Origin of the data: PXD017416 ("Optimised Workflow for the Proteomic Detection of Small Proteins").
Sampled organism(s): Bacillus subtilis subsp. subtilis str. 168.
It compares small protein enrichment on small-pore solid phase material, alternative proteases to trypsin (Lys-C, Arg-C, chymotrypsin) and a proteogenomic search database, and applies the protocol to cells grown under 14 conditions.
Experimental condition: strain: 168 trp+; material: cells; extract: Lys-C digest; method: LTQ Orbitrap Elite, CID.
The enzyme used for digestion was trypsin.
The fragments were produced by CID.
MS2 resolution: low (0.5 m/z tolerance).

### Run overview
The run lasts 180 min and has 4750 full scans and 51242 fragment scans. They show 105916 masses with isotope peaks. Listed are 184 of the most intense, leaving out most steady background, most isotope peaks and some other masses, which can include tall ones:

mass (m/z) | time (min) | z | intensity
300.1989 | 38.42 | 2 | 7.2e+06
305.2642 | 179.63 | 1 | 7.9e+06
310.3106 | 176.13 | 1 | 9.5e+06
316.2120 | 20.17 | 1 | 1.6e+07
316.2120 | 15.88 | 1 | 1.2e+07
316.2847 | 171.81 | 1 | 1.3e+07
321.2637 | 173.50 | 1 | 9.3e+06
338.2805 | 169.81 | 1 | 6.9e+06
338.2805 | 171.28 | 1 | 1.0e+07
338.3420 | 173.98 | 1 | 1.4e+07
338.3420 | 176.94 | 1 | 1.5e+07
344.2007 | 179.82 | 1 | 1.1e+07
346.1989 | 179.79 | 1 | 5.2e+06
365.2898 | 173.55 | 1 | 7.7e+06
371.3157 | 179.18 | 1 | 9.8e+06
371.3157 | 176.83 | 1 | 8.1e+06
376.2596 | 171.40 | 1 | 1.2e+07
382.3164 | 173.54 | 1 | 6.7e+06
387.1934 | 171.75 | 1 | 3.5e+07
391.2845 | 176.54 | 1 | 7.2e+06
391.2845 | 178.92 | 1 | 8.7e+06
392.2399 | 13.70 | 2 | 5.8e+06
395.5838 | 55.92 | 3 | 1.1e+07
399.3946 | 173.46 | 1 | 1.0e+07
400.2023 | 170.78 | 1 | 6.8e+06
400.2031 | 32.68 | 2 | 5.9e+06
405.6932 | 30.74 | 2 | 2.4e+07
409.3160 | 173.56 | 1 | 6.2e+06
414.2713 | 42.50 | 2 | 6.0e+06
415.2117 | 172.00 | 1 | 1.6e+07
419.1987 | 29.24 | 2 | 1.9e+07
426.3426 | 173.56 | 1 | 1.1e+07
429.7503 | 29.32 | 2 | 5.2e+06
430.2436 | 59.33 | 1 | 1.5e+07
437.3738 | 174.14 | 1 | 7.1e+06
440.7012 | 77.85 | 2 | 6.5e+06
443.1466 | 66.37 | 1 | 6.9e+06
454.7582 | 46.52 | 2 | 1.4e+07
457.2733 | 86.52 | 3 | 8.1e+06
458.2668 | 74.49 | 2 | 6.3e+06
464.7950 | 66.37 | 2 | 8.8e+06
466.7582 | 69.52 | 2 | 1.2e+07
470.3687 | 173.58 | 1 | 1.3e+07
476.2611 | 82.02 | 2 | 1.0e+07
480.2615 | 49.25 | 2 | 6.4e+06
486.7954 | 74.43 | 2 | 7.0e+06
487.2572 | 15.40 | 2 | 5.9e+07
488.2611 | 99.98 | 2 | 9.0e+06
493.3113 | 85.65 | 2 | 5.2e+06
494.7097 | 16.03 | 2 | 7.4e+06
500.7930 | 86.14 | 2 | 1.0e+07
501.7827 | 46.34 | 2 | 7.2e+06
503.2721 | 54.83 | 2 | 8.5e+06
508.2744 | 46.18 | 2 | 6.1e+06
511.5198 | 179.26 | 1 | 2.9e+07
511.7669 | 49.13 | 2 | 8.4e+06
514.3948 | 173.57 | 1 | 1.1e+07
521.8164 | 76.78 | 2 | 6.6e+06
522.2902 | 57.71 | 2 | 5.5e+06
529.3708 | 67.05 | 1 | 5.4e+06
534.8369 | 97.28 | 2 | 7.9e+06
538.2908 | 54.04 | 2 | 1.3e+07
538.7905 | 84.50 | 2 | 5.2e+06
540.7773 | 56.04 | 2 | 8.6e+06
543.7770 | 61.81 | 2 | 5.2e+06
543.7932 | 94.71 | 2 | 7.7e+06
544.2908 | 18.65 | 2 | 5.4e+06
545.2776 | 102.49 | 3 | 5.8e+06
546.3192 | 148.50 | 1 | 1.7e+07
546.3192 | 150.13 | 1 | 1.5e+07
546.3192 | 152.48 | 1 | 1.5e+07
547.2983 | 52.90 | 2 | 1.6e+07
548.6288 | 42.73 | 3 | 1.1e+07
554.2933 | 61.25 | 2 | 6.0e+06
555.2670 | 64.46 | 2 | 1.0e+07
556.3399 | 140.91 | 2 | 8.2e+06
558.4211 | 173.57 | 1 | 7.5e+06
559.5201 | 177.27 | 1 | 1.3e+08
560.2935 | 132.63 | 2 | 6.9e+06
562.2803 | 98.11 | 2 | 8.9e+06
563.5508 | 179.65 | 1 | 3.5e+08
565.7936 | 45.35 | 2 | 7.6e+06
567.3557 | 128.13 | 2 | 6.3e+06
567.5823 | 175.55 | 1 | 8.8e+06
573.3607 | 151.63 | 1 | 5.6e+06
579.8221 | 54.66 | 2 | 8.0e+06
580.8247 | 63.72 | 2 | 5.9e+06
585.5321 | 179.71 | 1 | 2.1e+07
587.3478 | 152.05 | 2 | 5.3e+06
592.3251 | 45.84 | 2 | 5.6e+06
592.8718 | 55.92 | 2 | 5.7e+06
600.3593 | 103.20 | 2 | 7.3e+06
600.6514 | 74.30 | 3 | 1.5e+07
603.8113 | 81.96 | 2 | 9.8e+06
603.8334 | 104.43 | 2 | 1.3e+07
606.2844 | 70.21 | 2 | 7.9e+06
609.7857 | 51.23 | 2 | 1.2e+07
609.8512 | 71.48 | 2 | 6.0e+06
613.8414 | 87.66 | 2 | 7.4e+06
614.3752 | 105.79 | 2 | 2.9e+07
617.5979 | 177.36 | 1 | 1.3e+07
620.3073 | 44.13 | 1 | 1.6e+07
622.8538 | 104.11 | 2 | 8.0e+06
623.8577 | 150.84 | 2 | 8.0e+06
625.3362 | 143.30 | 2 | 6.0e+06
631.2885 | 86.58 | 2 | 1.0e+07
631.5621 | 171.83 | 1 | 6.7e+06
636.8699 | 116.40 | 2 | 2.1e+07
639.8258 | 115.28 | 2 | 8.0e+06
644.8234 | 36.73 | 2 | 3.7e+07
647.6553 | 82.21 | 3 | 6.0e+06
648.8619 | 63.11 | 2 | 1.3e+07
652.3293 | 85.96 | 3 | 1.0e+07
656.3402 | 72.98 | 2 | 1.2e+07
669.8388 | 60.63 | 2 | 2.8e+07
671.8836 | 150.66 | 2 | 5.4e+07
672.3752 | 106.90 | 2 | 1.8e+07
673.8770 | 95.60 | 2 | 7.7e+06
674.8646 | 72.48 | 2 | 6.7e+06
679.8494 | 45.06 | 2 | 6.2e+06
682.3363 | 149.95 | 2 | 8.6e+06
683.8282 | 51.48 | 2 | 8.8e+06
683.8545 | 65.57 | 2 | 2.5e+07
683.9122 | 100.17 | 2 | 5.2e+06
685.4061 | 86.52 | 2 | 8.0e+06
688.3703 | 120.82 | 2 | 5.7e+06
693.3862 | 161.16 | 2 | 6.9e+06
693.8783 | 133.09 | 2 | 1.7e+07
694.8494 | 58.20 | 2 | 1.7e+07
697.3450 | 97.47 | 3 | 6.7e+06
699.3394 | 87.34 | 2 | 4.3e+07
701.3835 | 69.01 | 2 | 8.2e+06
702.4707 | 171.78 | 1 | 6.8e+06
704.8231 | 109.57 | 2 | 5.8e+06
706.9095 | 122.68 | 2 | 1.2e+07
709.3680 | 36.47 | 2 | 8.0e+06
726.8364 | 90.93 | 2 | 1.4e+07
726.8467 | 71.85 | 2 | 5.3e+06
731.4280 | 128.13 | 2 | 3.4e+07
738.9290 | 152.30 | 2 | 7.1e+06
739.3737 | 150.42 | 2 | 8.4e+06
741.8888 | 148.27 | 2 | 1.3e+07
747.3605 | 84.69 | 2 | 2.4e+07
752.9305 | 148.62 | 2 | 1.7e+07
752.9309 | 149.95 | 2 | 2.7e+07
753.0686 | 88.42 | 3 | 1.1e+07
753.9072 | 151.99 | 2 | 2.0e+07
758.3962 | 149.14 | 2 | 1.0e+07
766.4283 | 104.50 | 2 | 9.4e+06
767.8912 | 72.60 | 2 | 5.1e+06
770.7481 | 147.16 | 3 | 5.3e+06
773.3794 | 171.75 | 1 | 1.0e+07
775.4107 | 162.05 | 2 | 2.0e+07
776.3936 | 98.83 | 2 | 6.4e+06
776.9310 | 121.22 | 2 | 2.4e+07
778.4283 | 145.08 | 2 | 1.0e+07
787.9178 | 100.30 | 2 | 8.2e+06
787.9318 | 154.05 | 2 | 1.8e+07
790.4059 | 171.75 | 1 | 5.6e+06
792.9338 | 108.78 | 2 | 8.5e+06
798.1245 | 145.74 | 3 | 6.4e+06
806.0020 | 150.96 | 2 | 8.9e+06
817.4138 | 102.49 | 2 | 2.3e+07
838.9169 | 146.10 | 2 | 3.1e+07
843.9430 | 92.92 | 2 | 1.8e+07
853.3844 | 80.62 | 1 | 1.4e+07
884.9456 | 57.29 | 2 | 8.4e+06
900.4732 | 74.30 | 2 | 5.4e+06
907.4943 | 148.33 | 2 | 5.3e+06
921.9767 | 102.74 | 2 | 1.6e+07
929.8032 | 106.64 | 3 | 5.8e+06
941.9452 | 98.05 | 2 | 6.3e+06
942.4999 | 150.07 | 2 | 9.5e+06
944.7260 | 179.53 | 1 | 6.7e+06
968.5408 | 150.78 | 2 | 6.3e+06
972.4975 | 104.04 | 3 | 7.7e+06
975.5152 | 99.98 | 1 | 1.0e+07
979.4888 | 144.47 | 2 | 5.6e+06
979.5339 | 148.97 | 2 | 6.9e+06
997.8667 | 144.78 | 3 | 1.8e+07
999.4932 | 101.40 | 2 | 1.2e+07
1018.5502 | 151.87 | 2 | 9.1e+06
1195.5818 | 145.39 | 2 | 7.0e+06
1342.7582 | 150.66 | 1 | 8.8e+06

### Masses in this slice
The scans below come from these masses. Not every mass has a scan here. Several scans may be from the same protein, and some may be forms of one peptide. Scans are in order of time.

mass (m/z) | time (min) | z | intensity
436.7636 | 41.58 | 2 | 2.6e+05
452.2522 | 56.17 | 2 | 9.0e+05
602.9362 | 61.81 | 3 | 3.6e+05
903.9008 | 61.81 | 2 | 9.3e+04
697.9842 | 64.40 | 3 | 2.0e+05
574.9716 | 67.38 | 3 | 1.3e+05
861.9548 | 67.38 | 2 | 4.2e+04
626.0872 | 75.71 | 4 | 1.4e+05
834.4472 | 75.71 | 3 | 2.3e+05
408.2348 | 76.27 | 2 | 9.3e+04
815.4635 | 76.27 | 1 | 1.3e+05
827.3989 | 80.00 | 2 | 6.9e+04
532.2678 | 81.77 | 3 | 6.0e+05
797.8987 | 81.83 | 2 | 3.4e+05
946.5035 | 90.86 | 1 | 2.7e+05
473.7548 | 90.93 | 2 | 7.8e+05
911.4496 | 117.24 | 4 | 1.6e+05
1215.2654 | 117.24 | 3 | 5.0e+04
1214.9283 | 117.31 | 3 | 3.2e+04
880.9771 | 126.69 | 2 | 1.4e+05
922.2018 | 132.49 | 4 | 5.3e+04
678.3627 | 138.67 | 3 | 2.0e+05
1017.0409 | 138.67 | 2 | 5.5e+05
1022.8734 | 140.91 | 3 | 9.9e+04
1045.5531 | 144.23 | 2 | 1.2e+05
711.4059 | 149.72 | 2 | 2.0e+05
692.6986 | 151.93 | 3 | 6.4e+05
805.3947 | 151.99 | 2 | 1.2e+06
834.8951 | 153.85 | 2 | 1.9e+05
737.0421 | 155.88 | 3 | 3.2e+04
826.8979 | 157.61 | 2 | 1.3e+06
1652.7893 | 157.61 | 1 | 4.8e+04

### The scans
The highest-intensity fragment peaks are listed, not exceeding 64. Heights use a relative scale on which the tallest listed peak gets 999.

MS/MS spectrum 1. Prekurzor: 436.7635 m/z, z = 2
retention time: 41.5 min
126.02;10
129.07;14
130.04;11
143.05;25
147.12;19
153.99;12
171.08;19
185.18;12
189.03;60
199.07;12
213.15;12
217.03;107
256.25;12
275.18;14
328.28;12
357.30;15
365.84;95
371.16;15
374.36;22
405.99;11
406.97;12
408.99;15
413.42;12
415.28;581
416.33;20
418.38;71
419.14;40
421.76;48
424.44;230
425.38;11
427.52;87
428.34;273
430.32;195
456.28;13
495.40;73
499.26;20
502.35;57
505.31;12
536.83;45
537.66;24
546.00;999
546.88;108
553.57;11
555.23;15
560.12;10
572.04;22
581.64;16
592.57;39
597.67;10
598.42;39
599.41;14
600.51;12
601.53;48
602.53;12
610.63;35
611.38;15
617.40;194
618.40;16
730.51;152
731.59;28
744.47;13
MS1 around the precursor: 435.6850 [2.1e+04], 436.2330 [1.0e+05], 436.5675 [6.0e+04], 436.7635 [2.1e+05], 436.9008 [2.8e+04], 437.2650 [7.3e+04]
Match: [+43.0058]-VIDQVKK, highly likely
From: NADH dehydrogenase (ahpF, P42974)
Identified fragments:
m/z 143.05: b(1)
m/z 365.84: y(6)^2
m/z 374.36: y(3)
m/z 427.52: parent-H2O^2
m/z 502.35: y(4)
m/z 598.42: b(5)
m/z 617.40: y(5)
m/z 618.40: y(5)+i
m/z 730.51: y(6)
m/z 731.59: y(6)+i

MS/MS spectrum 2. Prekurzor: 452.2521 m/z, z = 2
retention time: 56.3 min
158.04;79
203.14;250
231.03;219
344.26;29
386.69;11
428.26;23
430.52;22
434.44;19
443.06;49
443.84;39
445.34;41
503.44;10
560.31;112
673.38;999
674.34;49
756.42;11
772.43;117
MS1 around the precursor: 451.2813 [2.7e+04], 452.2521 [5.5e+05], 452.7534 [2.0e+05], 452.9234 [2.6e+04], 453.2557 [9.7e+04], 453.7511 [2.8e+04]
Match: MVLDANIK, almost certain
From: NADH dehydrogenase (ahpF, P42974)
Identified fragments:
m/z 203.14: a(2)
m/z 231.03: b(2)
m/z 344.26: b(3)
m/z 428.26: y(4)-NH3
m/z 445.34: y(4)
m/z 560.31: y(5)
m/z 673.38: y(6)
m/z 674.34: y(6)+i
m/z 772.43: y(7)

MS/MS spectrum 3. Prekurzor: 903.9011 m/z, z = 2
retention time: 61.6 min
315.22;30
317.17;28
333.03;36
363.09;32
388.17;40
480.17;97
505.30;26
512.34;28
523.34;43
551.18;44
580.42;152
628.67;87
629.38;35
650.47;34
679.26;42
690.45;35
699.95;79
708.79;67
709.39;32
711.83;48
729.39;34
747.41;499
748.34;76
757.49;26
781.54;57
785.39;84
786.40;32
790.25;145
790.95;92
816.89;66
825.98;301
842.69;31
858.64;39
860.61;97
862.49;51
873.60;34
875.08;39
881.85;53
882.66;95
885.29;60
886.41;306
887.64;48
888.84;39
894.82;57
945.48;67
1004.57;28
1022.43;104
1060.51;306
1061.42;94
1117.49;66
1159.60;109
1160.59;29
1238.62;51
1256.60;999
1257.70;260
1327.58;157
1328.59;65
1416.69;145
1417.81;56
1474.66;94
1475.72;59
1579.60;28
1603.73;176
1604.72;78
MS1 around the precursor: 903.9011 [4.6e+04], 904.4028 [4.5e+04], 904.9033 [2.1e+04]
Match: GVAYC[+57.0215]PHC[+57.0215]DGPLFEGK, almost certain
From: NADH dehydrogenase (ahpF, P42974)
Identified fragments:
m/z 315.22: y(3)-H2O
m/z 480.17: y(4)
m/z 523.34: a(5)
m/z 551.18: b(5)
m/z 580.42: y(10)^2
m/z 628.67: y(11)^2
m/z 690.45: y(6)
m/z 708.79: y(12)^2
m/z 729.39: y(7)-H2O
m/z 747.41: y(7)
m/z 748.34: y(7)+i
m/z 757.49: a(7)
m/z 785.39: b(7)
m/z 786.40: b(7)+i
m/z 790.25: y(13)^2
m/z 825.98: y(14)^2
m/z 862.49: y(8)
m/z 945.48: b(8)
m/z 1004.57: y(9)-H2O
m/z 1022.43: y(9)
m/z 1060.51: b(9)
m/z 1061.42: b(9)+i
m/z 1117.49: b(10)
m/z 1159.60: y(10)
m/z 1160.59: y(10)+i
m/z 1238.62: y(11)-H2O
m/z 1256.60: y(11)
m/z 1257.70: y(11)+i
m/z 1327.58: b(12)
m/z 1328.59: b(12)+i
m/z 1416.69: y(12)
m/z 1417.81: y(12)+i
m/z 1474.66: b(13)
m/z 1475.72: b(13)+i
m/z 1603.73: b(14)
m/z 1604.72: b(14)+i

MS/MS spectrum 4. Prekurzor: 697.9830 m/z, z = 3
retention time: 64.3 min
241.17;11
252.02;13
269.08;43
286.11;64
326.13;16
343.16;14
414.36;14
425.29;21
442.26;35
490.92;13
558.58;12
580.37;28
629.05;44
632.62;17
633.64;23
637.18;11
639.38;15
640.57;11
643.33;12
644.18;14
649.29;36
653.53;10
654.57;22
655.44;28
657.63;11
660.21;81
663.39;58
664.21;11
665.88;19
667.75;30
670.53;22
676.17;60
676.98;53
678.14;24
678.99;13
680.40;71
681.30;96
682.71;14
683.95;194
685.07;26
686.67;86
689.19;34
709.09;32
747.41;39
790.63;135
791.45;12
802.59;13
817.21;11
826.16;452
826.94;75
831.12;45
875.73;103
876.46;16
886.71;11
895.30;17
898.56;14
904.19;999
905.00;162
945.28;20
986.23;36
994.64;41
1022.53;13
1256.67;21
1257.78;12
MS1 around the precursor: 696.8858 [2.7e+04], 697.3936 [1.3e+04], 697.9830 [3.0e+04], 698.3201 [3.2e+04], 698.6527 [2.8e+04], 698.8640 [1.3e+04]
Relative to scan 3, this peptide measures about 285.14 Da heavier. The peaks in common include scan 3's y(7), y(10)^2, y(11), y(11)^2, y(12)^2, y(13)^2 and y(14)^2.
Match: [+43.0058]-NKGVAYC[+57.0215]PHC[+57.0215]DGPLFEGK, more likely than not / NK[+43.0058]GVAYC[+57.0215]PHC[+57.0215]DGPLFEGK, less likely
From: NADH dehydrogenase (ahpF, P42974)
Identified fragments (top candidate):
m/z 269.08: b(2)-NH3
m/z 286.11: b(2)
m/z 425.29: b(4)-NH3
m/z 442.26: b(4)
m/z 580.37: y(10)^2
m/z 629.05: y(11)^2
m/z 676.17: b(6)
m/z 709.09: y(12)^2
m/z 747.41: y(7)
m/z 790.63: y(13)^2
m/z 826.16: y(14)^2
m/z 875.73: y(15)^2
m/z 904.19: y(16)^2
m/z 1256.67: y(11)
m/z 1257.78: y(11)+i

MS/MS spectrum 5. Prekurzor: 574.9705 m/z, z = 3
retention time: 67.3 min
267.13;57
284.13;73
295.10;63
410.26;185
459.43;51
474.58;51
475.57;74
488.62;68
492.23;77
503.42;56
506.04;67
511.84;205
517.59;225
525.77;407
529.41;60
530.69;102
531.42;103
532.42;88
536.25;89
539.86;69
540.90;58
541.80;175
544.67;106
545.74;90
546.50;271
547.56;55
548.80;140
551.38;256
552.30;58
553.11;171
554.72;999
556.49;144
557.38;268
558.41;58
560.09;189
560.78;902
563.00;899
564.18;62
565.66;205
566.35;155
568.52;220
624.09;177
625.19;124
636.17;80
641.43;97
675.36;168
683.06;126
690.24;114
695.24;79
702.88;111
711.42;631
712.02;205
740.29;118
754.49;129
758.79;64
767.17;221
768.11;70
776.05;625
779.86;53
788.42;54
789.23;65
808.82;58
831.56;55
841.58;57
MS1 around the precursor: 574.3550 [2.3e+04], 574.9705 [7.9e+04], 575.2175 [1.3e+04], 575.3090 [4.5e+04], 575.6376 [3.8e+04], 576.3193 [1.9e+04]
Match: ATEGPK[+43.0058]LAASLEEHVK, highly likely
From: NADH dehydrogenase (ahpF, P42974)
Identified fragments:
m/z 284.13: b(3)-H2O
m/z 492.23: y(9)^2
m/z 541.80: b(11)^2
m/z 548.80: y(10)^2
m/z 641.43: y(5)
m/z 683.06: y(12)^2
m/z 711.42: y(13)^2
m/z 740.29: b(7)
m/z 754.49: y(6)
m/z 776.05: y(14)^2
m/z 841.58: y(7)

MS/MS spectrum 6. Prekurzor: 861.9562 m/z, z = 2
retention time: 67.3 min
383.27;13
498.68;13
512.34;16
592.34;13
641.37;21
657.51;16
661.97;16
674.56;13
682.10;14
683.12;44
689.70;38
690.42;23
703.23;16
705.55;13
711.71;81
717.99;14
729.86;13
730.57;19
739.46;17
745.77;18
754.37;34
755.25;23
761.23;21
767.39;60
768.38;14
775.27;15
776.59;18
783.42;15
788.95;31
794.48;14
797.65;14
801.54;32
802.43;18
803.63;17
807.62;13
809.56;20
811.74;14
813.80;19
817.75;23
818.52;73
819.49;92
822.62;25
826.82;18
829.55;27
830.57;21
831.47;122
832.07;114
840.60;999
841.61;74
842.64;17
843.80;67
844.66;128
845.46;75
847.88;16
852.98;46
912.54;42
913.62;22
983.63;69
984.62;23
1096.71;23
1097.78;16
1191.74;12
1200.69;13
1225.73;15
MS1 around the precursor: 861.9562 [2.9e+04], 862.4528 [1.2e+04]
Match: [+43.0058]-ATEGPKLAASLEEHVK, about even / ATEGPK[+43.0058]LAASLEEHVK, less likely
From: NADH dehydrogenase (ahpF, P42974)
Identified fragments (top candidate):
m/z 641.37: y(5)
m/z 788.95: b(15)^2
m/z 852.98: parent-H2O^2
m/z 912.54: y(8)
m/z 913.62: y(8)+i
m/z 983.63: y(9)
m/z 984.62: y(9)+i
m/z 1096.71: y(10)
m/z 1097.78: y(10)+i

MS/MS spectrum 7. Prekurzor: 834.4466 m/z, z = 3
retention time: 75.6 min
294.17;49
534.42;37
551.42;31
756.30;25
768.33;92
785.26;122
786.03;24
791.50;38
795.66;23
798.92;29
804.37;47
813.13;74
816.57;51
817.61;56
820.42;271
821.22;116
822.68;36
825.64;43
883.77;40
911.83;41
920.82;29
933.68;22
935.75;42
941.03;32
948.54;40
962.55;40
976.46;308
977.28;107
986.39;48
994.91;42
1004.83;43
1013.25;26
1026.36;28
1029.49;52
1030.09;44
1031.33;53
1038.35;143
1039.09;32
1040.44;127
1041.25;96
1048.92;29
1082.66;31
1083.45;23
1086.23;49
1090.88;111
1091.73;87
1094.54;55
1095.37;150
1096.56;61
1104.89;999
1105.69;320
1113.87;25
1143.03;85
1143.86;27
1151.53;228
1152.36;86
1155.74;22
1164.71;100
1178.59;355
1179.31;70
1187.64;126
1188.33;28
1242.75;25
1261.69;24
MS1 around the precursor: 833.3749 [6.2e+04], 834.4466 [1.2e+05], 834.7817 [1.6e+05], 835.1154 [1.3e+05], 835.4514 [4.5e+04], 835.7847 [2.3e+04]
Match: TVILSTGARWRNVNVPGEQEFK, highly likely
From: NADH dehydrogenase (ahpF, P42974)
Identified fragments:
m/z 294.17: y(2)
m/z 551.42: y(4)
m/z 785.26: b(14)^2
m/z 976.46: b(18)^2
m/z 1038.35: y(18)^2
m/z 1040.44: b(19)^2
m/z 1094.54: y(19)^2
m/z 1104.89: b(20)^2
m/z 1151.53: y(20)^2
m/z 1178.59: b(21)^2

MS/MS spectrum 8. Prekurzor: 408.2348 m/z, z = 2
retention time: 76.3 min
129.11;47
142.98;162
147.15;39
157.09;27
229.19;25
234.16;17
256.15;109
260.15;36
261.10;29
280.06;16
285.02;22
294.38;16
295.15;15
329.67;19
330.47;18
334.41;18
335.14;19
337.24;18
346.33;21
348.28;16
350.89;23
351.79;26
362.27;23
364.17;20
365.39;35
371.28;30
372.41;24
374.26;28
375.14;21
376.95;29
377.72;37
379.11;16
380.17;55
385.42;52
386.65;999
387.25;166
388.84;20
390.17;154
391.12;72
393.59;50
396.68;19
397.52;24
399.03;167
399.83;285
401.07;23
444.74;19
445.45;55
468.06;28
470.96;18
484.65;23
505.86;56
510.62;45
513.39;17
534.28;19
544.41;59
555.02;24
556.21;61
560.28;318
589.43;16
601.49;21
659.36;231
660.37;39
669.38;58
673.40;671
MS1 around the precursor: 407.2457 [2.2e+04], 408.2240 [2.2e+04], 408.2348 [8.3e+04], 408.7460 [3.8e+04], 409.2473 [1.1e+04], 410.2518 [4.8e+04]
Against scan 2, this peptide measures about 88.03 Da lighter. The peaks in common include that scan's y(5) and y(6). Moved by the same mass: that scan's b(2) to 142.98 (b(1) here), b(3) to 256.15 (b(2) here).
Match: [+43.0058]-VLDANIK, highly likely
From: NADH dehydrogenase (ahpF, P42974)
Identified fragments:
m/z 129.11: y(1)-H2O
m/z 142.98: b(1)
m/z 147.15: y(1)
m/z 256.15: b(2)
m/z 260.15: y(2)
m/z 371.28: b(3)
m/z 374.26: y(3)
m/z 399.03: parent-H2O^2
m/z 556.21: b(5)
m/z 560.28: y(5)
m/z 669.38: b(6)
m/z 673.40: y(6)

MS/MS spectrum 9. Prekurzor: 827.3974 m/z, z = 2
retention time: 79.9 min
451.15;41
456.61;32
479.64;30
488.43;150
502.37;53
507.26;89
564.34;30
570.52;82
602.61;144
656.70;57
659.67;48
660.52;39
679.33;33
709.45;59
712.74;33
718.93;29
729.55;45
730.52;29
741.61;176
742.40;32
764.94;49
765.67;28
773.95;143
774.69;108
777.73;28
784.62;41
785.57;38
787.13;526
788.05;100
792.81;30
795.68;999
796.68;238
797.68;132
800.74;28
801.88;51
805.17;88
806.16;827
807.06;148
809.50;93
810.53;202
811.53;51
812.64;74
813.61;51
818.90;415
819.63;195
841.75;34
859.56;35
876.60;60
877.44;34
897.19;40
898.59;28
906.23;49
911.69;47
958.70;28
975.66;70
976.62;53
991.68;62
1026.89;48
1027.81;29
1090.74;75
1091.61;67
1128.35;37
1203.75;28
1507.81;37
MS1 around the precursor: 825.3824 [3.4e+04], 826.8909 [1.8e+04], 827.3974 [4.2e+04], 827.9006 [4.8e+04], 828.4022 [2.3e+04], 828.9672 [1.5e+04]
Match: [+43.0058]-EYDIDVM[+15.9949]NLQRAK, highly likely
From: NADH dehydrogenase (ahpF, P42974)
Identified fragments:
m/z 451.15: b(3)
m/z 488.43: y(8)^2
m/z 502.37: y(4)
m/z 564.34: b(4)
m/z 602.61: y(10)^2
m/z 679.33: b(5)
m/z 729.55: y(6)
m/z 741.61: y(12)^2
m/z 859.56: y(7)-NH3
m/z 876.60: y(7)
m/z 877.44: y(7)+i
m/z 958.70: y(8)-NH3
m/z 975.66: y(8)
m/z 976.62: y(8)+i
m/z 1090.74: y(9)
m/z 1203.75: y(10)
m/z 1507.81: b(12)

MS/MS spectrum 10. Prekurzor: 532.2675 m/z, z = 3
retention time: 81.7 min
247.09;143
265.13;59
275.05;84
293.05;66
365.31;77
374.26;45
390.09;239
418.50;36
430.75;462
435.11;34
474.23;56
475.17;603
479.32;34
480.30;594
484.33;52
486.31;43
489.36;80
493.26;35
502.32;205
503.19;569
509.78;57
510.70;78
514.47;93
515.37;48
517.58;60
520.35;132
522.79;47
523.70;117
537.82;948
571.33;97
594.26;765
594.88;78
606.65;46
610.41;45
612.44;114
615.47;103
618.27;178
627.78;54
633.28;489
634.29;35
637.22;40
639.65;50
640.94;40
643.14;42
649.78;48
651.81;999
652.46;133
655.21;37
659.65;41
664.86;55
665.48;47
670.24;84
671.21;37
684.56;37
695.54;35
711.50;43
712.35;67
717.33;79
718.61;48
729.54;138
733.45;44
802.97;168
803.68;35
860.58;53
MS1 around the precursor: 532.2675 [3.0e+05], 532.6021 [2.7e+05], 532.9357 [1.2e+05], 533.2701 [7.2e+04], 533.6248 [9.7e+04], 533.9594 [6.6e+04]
Match: EYDIDVMNLQRAK, almost certain
From: NADH dehydrogenase (ahpF, P42974)
Identified fragments:
m/z 265.13: a(2)
m/z 275.05: b(2)-H2O
m/z 293.05: b(2)
m/z 365.31: y(6)^2
m/z 374.26: y(3)
m/z 390.09: b(3)-H2O
m/z 430.75: y(7)^2
m/z 480.30: y(8)^2
m/z 489.36: y(12)^3
m/z 502.32: y(4)
m/z 503.19: b(4)-H2O
m/z 537.82: y(9)^2
m/z 594.26: y(10)^2
m/z 615.47: y(5)
m/z 618.27: b(5)-H2O
m/z 651.81: y(11)^2
m/z 729.54: y(6)
m/z 733.45: y(12)^2
m/z 860.58: y(7)

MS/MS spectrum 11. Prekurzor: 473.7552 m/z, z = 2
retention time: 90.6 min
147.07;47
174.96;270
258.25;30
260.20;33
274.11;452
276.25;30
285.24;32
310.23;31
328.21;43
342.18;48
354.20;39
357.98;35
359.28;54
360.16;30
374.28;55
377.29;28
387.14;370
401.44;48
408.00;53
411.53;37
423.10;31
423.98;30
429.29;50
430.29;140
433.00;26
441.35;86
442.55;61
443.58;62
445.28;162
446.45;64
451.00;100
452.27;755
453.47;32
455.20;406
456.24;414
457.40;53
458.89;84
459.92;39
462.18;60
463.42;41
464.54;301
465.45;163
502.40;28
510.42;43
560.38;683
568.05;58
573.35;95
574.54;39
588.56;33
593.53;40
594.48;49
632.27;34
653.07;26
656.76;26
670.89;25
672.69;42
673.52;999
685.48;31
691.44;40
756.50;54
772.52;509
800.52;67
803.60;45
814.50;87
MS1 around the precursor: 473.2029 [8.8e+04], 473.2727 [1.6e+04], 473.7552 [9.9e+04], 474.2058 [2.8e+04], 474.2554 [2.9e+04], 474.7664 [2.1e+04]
Against scan 2, the neutral mass is about 43.01 Da heavier. Shared peaks include scan 2's y(4), y(5), y(6) and y(7). Moved by the same mass: scan 2's b(2) to 274.11, b(3) to 387.14.
Match: [+43.0058]-MVLDANIK, highly likely
From: NADH dehydrogenase (ahpF, P42974)
Identified fragments:
m/z 174.96: b(1)
m/z 260.20: y(2)
m/z 274.11: b(2)
m/z 359.28: a(3)
m/z 374.28: y(3)
m/z 387.14: b(3)
m/z 445.28: y(4)
m/z 446.45: y(4)+i
m/z 464.54: parent-H2O^2
m/z 502.40: b(4)
m/z 560.38: y(5)
m/z 573.35: b(5)
m/z 574.54: b(5)+i
m/z 673.52: y(6)
m/z 772.52: y(7)
m/z 800.52: b(7)

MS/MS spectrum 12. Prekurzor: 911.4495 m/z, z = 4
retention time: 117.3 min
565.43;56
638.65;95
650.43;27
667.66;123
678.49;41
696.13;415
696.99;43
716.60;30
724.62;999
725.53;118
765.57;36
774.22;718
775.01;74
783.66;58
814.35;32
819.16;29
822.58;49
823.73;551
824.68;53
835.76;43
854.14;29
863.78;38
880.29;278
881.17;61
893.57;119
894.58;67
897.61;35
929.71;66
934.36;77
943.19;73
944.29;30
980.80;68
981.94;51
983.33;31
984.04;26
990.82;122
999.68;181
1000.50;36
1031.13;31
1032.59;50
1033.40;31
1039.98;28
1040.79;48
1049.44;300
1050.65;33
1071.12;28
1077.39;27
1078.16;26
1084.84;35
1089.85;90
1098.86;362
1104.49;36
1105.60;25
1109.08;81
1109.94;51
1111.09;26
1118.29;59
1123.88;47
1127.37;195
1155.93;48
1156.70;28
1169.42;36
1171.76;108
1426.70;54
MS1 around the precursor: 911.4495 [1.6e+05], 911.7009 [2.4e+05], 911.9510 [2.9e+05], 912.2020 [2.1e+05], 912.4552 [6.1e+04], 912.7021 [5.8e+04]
Match: MGSGTDASEFADKEPFDVLVVGGGPAGASAAIYTARK, almost certain
From: NADH dehydrogenase (ahpF, P42974)
Identified fragments:
m/z 638.65: y(5)
m/z 667.66: y(14)^2
m/z 696.13: y(15)^2
m/z 724.62: y(16)^2
m/z 774.22: y(17)^2
m/z 822.58: y(7)
m/z 823.73: y(18)^2
m/z 880.29: y(19)^2
m/z 893.57: y(8) or b(17)^2
m/z 929.71: y(20)^2
m/z 943.19: b(18)^2
m/z 980.80: y(9)
m/z 981.94: y(9)+i
m/z 990.82: b(19)-H2O^2
m/z 999.68: b(19)^2
m/z 1049.44: b(20)^2
m/z 1089.85: b(21)-H2O^2
m/z 1098.86: b(21)^2
m/z 1109.08: y(23)^2 or y(11)
m/z 1127.37: b(22)^2
m/z 1155.93: b(23)^2
m/z 1426.70: b(14)

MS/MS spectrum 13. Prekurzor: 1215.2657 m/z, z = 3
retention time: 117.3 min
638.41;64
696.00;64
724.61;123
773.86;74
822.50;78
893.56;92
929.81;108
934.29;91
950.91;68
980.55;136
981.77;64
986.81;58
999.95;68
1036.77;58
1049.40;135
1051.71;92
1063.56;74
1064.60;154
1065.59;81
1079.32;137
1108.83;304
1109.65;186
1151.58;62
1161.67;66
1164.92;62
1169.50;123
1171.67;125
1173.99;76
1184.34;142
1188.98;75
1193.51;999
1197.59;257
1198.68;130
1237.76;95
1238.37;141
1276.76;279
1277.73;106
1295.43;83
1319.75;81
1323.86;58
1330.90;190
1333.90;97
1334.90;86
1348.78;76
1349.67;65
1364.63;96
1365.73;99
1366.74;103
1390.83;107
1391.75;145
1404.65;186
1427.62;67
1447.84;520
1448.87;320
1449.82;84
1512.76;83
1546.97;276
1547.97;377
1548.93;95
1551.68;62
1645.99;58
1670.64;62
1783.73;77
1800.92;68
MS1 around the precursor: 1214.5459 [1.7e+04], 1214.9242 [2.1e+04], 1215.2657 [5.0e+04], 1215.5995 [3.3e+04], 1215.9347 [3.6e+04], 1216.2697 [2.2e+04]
Match: MGSGTDASEFADKEPFDVLVVGGGPAGASAAIYTARK selected as M+1, almost certain
From: NADH dehydrogenase (ahpF, P42974)
Identified fragments:
m/z 638.41: y(5)
m/z 696.00: y(15)^2
m/z 724.61: y(16)^2
m/z 822.50: y(7)
m/z 893.56: y(8)
m/z 929.81: y(20)^2
m/z 980.55: y(9)
m/z 1049.40: b(20)^2
m/z 1051.71: y(10)
m/z 1108.83: y(11) or y(23)^2
m/z 1151.58: b(12)-H2O
m/z 1161.67: y(12)-H2O
m/z 1169.50: b(12)
m/z 1171.67: y(36)^3
m/z 1173.99: y(24)^2
m/z 1184.34: b(24)^2
m/z 1237.76: y(25)^2
m/z 1276.76: y(13)
m/z 1277.73: y(13)+i
m/z 1295.43: y(26)^2
m/z 1330.90: y(27)^2
m/z 1333.90: y(14)
m/z 1334.90: y(14)+i
m/z 1366.74: b(29)-H2O^2
m/z 1390.83: y(15)
m/z 1404.65: y(28)^2
m/z 1447.84: y(16)
m/z 1448.87: y(16)+i
m/z 1512.76: y(30)^2
m/z 1546.97: y(17)
m/z 1547.97: y(31)^2
m/z 1645.99: y(18)

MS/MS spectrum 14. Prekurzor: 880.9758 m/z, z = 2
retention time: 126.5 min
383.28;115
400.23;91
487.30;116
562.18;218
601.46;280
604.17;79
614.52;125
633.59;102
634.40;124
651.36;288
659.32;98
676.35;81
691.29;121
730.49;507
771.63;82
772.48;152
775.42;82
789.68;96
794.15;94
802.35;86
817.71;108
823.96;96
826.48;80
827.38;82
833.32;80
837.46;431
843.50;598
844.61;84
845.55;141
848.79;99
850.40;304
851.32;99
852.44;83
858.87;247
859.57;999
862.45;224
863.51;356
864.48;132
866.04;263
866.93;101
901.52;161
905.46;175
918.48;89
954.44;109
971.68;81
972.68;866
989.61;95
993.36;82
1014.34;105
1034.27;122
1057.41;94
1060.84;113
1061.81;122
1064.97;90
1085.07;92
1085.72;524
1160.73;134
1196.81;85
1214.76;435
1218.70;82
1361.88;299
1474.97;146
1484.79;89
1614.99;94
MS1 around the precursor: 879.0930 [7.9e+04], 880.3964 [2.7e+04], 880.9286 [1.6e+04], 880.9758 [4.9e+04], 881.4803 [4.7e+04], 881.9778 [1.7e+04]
Match: [+43.0058]-KDLFELELENGAVLK, more likely than not / K[+43.0058]DLFELELENGAVLK, less likely
From: NADH dehydrogenase (ahpF, P42974)
Identified fragments (top candidate):
m/z 383.28: b(3)-NH3
m/z 400.23: b(3)
m/z 487.30: y(5)
m/z 601.46: y(6)
m/z 659.32: b(5)-NH3
m/z 676.35: b(5)
m/z 730.49: y(7)
m/z 771.63: b(6)-H2O
m/z 772.48: b(6)-NH3
m/z 789.68: b(6)
m/z 826.48: y(8)-NH3
m/z 843.50: y(8)
m/z 844.61: y(8)+i
m/z 901.52: b(7)-NH3
m/z 918.48: b(7)
m/z 972.68: y(9)
m/z 1085.72: y(10)
m/z 1160.73: b(9)
m/z 1196.81: y(11)-H2O
m/z 1214.76: y(11)
m/z 1361.88: y(12)
m/z 1474.97: y(13)
m/z 1484.79: b(13)-NH3
m/z 1614.99: b(14)

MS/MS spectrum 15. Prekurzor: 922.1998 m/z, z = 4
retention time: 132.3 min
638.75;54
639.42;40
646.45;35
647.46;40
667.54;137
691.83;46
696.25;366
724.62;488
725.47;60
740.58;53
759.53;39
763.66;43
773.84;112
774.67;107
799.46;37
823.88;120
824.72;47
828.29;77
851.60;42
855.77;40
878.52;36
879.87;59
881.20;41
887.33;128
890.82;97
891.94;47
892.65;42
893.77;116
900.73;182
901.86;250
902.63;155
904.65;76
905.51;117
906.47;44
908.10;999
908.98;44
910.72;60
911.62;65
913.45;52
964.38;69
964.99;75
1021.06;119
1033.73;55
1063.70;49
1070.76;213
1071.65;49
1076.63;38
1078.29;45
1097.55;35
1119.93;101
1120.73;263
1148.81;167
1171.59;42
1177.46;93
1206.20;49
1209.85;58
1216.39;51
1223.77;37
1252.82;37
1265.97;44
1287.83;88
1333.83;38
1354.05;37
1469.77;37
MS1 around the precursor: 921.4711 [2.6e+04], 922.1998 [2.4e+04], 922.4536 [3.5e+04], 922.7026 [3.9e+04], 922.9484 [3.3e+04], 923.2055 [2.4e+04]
Match: unknown

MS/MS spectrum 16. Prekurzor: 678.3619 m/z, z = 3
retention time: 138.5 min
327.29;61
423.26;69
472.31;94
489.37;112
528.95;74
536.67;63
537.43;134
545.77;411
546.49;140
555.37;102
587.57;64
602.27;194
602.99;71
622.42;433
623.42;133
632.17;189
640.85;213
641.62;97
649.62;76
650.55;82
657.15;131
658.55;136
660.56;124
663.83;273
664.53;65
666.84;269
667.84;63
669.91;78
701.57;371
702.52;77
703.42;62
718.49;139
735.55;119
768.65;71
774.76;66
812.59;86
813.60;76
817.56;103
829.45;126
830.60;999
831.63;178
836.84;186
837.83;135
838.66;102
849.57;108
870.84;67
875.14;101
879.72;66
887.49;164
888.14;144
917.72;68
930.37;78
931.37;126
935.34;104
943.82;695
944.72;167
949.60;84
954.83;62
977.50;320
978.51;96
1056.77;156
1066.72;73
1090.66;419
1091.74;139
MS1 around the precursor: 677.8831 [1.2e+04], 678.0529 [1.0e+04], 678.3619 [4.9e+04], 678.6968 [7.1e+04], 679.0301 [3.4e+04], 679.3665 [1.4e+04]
Match: AQLNQYMQLIENDIVLK, almost certain
From: NADH dehydrogenase (ahpF, P42974)
Identified fragments:
m/z 489.37: b(8)^2
m/z 528.95: y(9)^2
m/z 545.77: b(9)^2
m/z 555.37: b(5)
m/z 587.57: y(5)
m/z 649.62: y(11)-H2O^2
m/z 658.55: y(11)^2
m/z 701.57: y(6)
m/z 702.52: y(6)+i
m/z 718.49: b(6)
m/z 812.59: y(7)-H2O
m/z 830.60: y(7)
m/z 831.63: y(7)+i
m/z 849.57: b(7)
m/z 887.49: b(15)^2
m/z 917.72: y(15)^2
m/z 935.34: b(16)-H2O^2
m/z 943.82: y(8) or b(16)^2
m/z 977.50: b(8)
m/z 978.51: b(8)+i
m/z 1056.77: y(9)
m/z 1090.66: b(9)
m/z 1091.74: b(9)+i

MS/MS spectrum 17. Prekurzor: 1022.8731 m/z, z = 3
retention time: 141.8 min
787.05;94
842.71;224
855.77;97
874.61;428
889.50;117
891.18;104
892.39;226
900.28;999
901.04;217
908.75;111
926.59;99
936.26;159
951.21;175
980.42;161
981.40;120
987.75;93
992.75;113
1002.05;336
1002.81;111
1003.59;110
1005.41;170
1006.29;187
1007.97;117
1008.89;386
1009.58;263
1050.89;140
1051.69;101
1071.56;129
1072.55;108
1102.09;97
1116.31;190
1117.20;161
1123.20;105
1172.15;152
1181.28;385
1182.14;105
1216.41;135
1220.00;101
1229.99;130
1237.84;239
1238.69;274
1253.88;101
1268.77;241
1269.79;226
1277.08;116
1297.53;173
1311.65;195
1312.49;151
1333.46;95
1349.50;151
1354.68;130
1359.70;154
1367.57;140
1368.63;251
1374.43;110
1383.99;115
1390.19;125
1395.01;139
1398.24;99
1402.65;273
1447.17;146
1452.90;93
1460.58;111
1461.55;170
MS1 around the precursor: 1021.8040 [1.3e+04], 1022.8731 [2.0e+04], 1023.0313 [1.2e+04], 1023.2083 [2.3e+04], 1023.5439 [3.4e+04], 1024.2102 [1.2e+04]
Match: [+43.0058]-GIRTGVVAERFGGQVLDTMSIENFISVK, less likely
From: NADH dehydrogenase (ahpF, P42974), if the peptide is right
Identified fragments:
m/z 842.71: b(16)^2
m/z 874.61: b(24)^3
m/z 891.18: y(16)^2 or b(17)-H2O^2
m/z 900.28: b(17)^2
m/z 926.59: b(9)
m/z 1116.31: b(21)^2
m/z 1237.84: b(23)^2
m/z 1268.77: y(11) or b(12)-H2O
m/z 1349.50: y(25)^2

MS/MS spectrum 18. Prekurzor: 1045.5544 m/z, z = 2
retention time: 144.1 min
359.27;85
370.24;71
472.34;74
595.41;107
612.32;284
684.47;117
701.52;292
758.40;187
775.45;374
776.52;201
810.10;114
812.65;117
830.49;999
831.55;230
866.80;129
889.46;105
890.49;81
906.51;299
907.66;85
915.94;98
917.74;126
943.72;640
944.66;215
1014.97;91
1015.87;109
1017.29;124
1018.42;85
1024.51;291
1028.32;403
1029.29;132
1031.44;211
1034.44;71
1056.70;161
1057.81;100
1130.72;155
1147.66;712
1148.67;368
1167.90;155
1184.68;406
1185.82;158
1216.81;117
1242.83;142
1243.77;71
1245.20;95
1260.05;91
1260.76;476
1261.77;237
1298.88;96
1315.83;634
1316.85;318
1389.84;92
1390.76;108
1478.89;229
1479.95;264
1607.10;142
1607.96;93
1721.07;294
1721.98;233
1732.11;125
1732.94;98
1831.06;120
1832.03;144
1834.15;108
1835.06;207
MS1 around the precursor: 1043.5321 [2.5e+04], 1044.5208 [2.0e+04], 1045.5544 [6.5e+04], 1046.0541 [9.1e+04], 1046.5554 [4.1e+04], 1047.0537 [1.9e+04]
Relative to scan 16, the neutral mass is about 57.03 Da heavier. Shared peaks include that scan's y(6), y(7), y(9) and y(15)^2. Moved by the same mass: that scan's b(5) to 612.32, b(6) to 775.45, b(7) to 906.51, b(8) to 1034.44, b(9) to 1147.66.
Match: [+57.0215]-AQLNQYMQLIENDIVLK, about even
From: NADH dehydrogenase (ahpF, P42974), if the peptide is right
Identified fragments:
m/z 359.27: y(3)
m/z 370.24: b(3)
m/z 595.41: b(5)-NH3
m/z 612.32: b(5)
m/z 684.47: y(6)-NH3
m/z 701.52: y(6)
m/z 758.40: b(6)-NH3
m/z 775.45: b(6)
m/z 776.52: b(6)+i
m/z 830.49: y(7)
m/z 831.55: y(7)+i
m/z 889.46: b(7)-NH3
m/z 906.51: b(7)
m/z 907.66: b(7)+i
m/z 917.74: y(15)^2
m/z 943.72: y(8)
m/z 944.66: y(8)+i
m/z 1034.44: b(8)
m/z 1056.70: y(9)
m/z 1057.81: y(9)+i
m/z 1130.72: b(9)-NH3
m/z 1147.66: b(9)
m/z 1148.67: b(9)+i
m/z 1184.68: y(10)
m/z 1185.82: y(10)+i
m/z 1260.76: b(10)
m/z 1261.77: b(10)+i
m/z 1298.88: y(11)-NH3
m/z 1315.83: y(11)
m/z 1316.85: y(11)+i
m/z 1389.84: b(11)
m/z 1478.89: y(12)
m/z 1479.95: y(12)+i
m/z 1721.07: y(14)
m/z 1721.98: y(14)+i
m/z 1831.06: b(15)
m/z 1832.03: b(15)+i
m/z 1834.15: y(15)

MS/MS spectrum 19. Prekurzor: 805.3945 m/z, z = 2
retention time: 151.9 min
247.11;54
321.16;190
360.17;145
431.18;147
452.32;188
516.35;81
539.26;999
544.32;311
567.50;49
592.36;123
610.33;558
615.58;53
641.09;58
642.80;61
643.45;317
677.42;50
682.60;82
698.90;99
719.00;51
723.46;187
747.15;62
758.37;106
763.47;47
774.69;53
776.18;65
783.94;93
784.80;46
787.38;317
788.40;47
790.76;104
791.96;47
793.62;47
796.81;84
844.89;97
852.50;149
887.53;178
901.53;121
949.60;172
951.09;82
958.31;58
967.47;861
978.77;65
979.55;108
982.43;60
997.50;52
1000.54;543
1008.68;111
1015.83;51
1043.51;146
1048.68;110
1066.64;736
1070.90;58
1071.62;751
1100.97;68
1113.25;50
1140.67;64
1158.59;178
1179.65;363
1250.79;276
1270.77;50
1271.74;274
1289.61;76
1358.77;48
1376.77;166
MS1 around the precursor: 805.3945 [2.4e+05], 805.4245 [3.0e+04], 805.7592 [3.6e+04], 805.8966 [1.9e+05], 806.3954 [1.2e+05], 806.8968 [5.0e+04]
Match: DMLALVDELASMSSK, almost certain
From: NADH dehydrogenase (ahpF, P42974)
Identified fragments:
m/z 247.11: b(2)
m/z 321.16: y(3)
m/z 360.17: b(3)
m/z 431.18: b(4)
m/z 452.32: y(4)
m/z 516.35: a(5)
m/z 539.26: y(5)
m/z 544.32: b(5)
m/z 592.36: y(6)-H2O
m/z 610.33: y(6)
m/z 643.45: b(6)
m/z 682.60: y(13)^2
m/z 723.46: y(7)
m/z 758.37: b(7)
m/z 852.50: y(8)
m/z 887.53: b(8)
m/z 967.47: y(9)
m/z 982.43: b(9)-H2O
m/z 1000.54: b(9)
m/z 1066.64: y(10)
m/z 1071.62: b(10)
m/z 1140.67: b(11)-H2O
m/z 1158.59: b(11)
m/z 1179.65: y(11)
m/z 1250.79: y(12)
m/z 1271.74: b(12)-H2O
m/z 1289.61: b(12)
m/z 1358.77: b(13)-H2O
m/z 1376.77: b(13)

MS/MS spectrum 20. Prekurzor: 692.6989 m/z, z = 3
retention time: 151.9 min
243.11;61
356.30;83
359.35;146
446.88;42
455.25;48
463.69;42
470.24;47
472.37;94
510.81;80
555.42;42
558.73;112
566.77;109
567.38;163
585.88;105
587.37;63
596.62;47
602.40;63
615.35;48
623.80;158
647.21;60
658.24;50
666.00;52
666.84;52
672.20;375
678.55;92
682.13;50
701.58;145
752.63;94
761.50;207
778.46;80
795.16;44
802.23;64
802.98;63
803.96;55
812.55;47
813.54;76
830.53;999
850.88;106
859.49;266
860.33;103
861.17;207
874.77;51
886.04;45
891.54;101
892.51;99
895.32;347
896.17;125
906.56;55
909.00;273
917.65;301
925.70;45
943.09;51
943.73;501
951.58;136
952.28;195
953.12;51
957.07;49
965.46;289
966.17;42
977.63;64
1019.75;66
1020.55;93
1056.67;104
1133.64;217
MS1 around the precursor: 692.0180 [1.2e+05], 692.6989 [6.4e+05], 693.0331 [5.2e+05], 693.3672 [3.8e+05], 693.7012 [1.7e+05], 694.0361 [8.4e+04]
Compared with scan 16, the neutral mass is about 43.01 Da heavier. The peaks in common include that scan's y(5), y(6), y(7), y(9) and y(15)^2. Shifted by that mass, divided by the ion's charge: scan 16's b(6) to 761.50, b(8) to 1020.55, b(8)^2 to 510.81, b(9) to 1133.64, b(9)^2 to 567.38.
Match: [+43.0058]-AQLNQYMQLIENDIVLK, more likely than not
From: NADH dehydrogenase (ahpF, P42974), if the peptide is right
Identified fragments:
m/z 243.11: b(2)
m/z 356.30: b(3)
m/z 359.35: y(3)
m/z 470.24: b(4)
m/z 472.37: y(4) or y(8)^2
m/z 510.81: b(8)^2
m/z 567.38: b(9)^2
m/z 587.37: y(5)
m/z 623.80: b(10)^2
m/z 701.58: y(6)
m/z 761.50: b(6)
m/z 802.98: b(13)^2
m/z 812.55: y(7)-H2O
m/z 813.54: y(7)-NH3
m/z 830.53: y(7)
m/z 859.49: b(14)^2
m/z 861.17: y(14)^2
m/z 909.00: b(15)^2
m/z 917.65: y(15)^2
m/z 943.73: y(8)
m/z 965.46: b(16)^2
m/z 1020.55: b(8)
m/z 1056.67: y(9)
m/z 1133.64: b(9)

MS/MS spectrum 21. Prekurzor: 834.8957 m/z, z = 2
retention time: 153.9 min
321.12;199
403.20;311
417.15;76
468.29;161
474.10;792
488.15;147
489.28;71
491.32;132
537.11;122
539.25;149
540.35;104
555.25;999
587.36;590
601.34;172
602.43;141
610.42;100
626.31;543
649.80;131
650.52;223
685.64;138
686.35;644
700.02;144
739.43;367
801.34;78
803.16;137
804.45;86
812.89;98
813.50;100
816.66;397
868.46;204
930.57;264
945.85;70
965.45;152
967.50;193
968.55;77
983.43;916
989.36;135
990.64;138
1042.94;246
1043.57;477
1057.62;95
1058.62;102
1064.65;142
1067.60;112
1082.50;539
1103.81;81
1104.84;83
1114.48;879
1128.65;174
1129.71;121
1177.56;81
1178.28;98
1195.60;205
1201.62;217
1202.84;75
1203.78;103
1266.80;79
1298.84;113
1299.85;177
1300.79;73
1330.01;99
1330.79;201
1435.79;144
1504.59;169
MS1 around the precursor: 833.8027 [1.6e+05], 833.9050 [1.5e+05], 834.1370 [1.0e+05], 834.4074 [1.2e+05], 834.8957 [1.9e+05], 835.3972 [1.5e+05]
Match: [+43.0058]-DMLALVDELASM[+15.9949]SSK, highly likely
From: NADH dehydrogenase (ahpF, P42974)
Identified fragments:
m/z 321.12: y(3)
m/z 403.20: b(3)
m/z 468.29: y(4)
m/z 474.10: b(4)
m/z 555.25: y(5)
m/z 587.36: b(5)
m/z 626.31: y(6)
m/z 686.35: b(6)
m/z 739.43: y(7)
m/z 801.34: b(7)
m/z 868.46: y(8)
m/z 930.57: b(8)
m/z 965.45: y(9)-H2O
m/z 983.43: y(9)
m/z 1043.57: b(9)
m/z 1082.50: y(10)
m/z 1114.48: b(10)
m/z 1177.56: y(11)-H2O
m/z 1195.60: y(11)
m/z 1201.62: b(11)
m/z 1266.80: y(12)
m/z 1435.79: b(13)

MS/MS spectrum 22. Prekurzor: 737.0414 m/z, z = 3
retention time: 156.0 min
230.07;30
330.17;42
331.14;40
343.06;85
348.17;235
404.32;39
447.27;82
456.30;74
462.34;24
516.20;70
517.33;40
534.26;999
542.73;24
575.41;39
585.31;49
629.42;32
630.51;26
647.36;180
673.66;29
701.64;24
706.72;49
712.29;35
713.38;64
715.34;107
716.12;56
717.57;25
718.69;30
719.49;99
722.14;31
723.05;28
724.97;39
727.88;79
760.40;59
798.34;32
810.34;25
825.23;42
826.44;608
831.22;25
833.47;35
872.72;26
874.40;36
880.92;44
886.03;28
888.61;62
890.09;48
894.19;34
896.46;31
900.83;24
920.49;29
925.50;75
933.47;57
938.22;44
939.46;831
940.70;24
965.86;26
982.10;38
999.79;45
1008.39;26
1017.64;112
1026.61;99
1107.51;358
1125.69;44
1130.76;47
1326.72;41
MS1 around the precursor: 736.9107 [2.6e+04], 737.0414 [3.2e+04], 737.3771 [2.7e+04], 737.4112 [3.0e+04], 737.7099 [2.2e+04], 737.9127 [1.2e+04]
Match: no peptide assigned

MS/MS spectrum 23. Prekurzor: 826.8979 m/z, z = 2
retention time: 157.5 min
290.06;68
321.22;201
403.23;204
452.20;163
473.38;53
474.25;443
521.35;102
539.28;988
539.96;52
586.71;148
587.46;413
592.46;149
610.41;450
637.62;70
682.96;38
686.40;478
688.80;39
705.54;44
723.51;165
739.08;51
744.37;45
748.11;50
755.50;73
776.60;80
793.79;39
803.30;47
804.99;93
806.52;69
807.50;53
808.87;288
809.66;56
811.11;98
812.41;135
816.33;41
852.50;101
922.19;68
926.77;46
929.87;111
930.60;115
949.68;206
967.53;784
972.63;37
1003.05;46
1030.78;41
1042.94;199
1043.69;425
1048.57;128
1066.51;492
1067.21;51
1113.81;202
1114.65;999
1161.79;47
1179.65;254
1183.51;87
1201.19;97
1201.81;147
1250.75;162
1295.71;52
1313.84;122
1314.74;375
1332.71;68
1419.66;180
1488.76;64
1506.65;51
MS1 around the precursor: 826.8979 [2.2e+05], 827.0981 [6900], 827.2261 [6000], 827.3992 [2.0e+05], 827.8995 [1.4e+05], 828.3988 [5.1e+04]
Compared with scan 21, this peptide measures about 16.00 Da lighter. Recurring here: scan 21's b(4), b(5), b(6), b(8), b(9), b(10), b(11) and y(3). Moved by the same mass: that scan's b(13) to 1419.66, y(4) to 452.20, y(5) to 539.28, y(6) to 610.41, y(7) to 723.51.
Match: [+43.0058]-DMLALVDELASMSSK, highly likely
From: NADH dehydrogenase (ahpF, P42974)
Identified fragments:
m/z 290.06: b(2)
m/z 321.22: y(3)
m/z 403.23: b(3)
m/z 452.20: y(4)
m/z 474.25: b(4)
m/z 521.35: y(5)-H2O
m/z 539.28: y(5)
m/z 587.46: b(5)
m/z 592.46: y(6)-H2O
m/z 610.41: y(6)
m/z 686.40: b(6)
m/z 705.54: y(7)-H2O
m/z 723.51: y(7)
m/z 739.08: y(14)-H2O^2
m/z 748.11: y(14)^2
m/z 852.50: y(8)
m/z 930.60: b(8)
m/z 967.53: y(9)
m/z 1043.69: b(9)
m/z 1048.57: y(10)-H2O
m/z 1066.51: y(10)
m/z 1114.65: b(10)
m/z 1161.79: y(11)-H2O
m/z 1179.65: y(11)
m/z 1183.51: b(11)-H2O
m/z 1201.81: b(11)
m/z 1250.75: y(12)
m/z 1314.74: b(12)-H2O
m/z 1332.71: b(12)
m/z 1419.66: b(13)
m/z 1488.76: b(14)-H2O
m/z 1506.65: b(14)

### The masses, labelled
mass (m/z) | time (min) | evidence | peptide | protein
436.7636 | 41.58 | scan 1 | [+43.0058]-VIDQVKK | ahpF
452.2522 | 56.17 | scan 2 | MVLDANIK | ahpF
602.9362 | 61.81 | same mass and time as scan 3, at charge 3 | GVAYC[+57.0215]PHC[+57.0215]DGPLFEGK | ahpF
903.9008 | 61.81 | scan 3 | GVAYC[+57.0215]PHC[+57.0215]DGPLFEGK | ahpF
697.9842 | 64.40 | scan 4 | [+43.0058]-NKGVAYC[+57.0215]PHC[+57.0215]DGPLFEGK (site uncertain) | ahpF
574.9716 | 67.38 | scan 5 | ATEGPK[+43.0058]LAASLEEHVK | ahpF
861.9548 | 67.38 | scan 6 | [+43.0058]-ATEGPKLAASLEEHVK (site uncertain) | ahpF
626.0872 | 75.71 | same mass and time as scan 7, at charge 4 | TVILSTGARWRNVNVPGEQEFK | ahpF
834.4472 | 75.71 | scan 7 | TVILSTGARWRNVNVPGEQEFK | ahpF
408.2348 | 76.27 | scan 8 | [+43.0058]-VLDANIK | ahpF
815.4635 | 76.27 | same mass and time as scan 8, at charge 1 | [+43.0058]-VLDANIK | ahpF
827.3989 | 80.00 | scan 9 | [+43.0058]-EYDIDVM[+15.9949]NLQRAK | ahpF
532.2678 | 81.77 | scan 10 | EYDIDVMNLQRAK | ahpF
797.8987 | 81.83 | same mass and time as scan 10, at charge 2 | EYDIDVMNLQRAK | ahpF
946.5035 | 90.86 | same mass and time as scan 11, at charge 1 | [+43.0058]-MVLDANIK | ahpF
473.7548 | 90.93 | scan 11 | [+43.0058]-MVLDANIK | ahpF
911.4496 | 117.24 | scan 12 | MGSGTDASEFADKEPFDVLVVGGGPAGASAAIYTARK | ahpF
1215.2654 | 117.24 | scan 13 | MGSGTDASEFADKEPFDVLVVGGGPAGASAAIYTARK selected as M+1 | ahpF
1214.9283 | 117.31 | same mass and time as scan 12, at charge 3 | MGSGTDASEFADKEPFDVLVVGGGPAGASAAIYTARK | ahpF
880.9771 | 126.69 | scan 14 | [+43.0058]-KDLFELELENGAVLK (site uncertain) | ahpF
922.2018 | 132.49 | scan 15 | not assigned | -
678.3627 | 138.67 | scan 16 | AQLNQYMQLIENDIVLK | ahpF
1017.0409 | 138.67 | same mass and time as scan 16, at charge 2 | AQLNQYMQLIENDIVLK | ahpF
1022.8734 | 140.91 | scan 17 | [+43.0058]-GIRTGVVAERFGGQVLDTMSIENFISVK (only a guess) | ahpF, if the peptide is right
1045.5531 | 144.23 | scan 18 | [+57.0215]-AQLNQYMQLIENDIVLK (uncertain) | ahpF, if the peptide is right
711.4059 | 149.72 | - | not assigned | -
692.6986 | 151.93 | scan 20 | [+43.0058]-AQLNQYMQLIENDIVLK (uncertain) | ahpF, if the peptide is right
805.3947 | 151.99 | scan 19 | DMLALVDELASMSSK | ahpF
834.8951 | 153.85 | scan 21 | [+43.0058]-DMLALVDELASM[+15.9949]SSK | ahpF
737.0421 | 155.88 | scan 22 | not assigned | -
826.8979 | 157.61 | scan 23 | [+43.0058]-DMLALVDELASMSSK | ahpF
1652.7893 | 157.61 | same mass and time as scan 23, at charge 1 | [+43.0058]-DMLALVDELASMSSK | ahpF

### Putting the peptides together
- Scans 1, 2, 3, 4, 5, 6, 7, 8, 9, 10, 11, 12, 13, 14, 16, 19, 21 and 23: 12 peptides of NADH dehydrogenase (ahpF, P42974). These scans cover residues 1-25, 36-50, 107-113, 194-230, 259-287, 292-306 and 309-348 of its 509 residues. Scans 17, 18 and 20 may belong here too.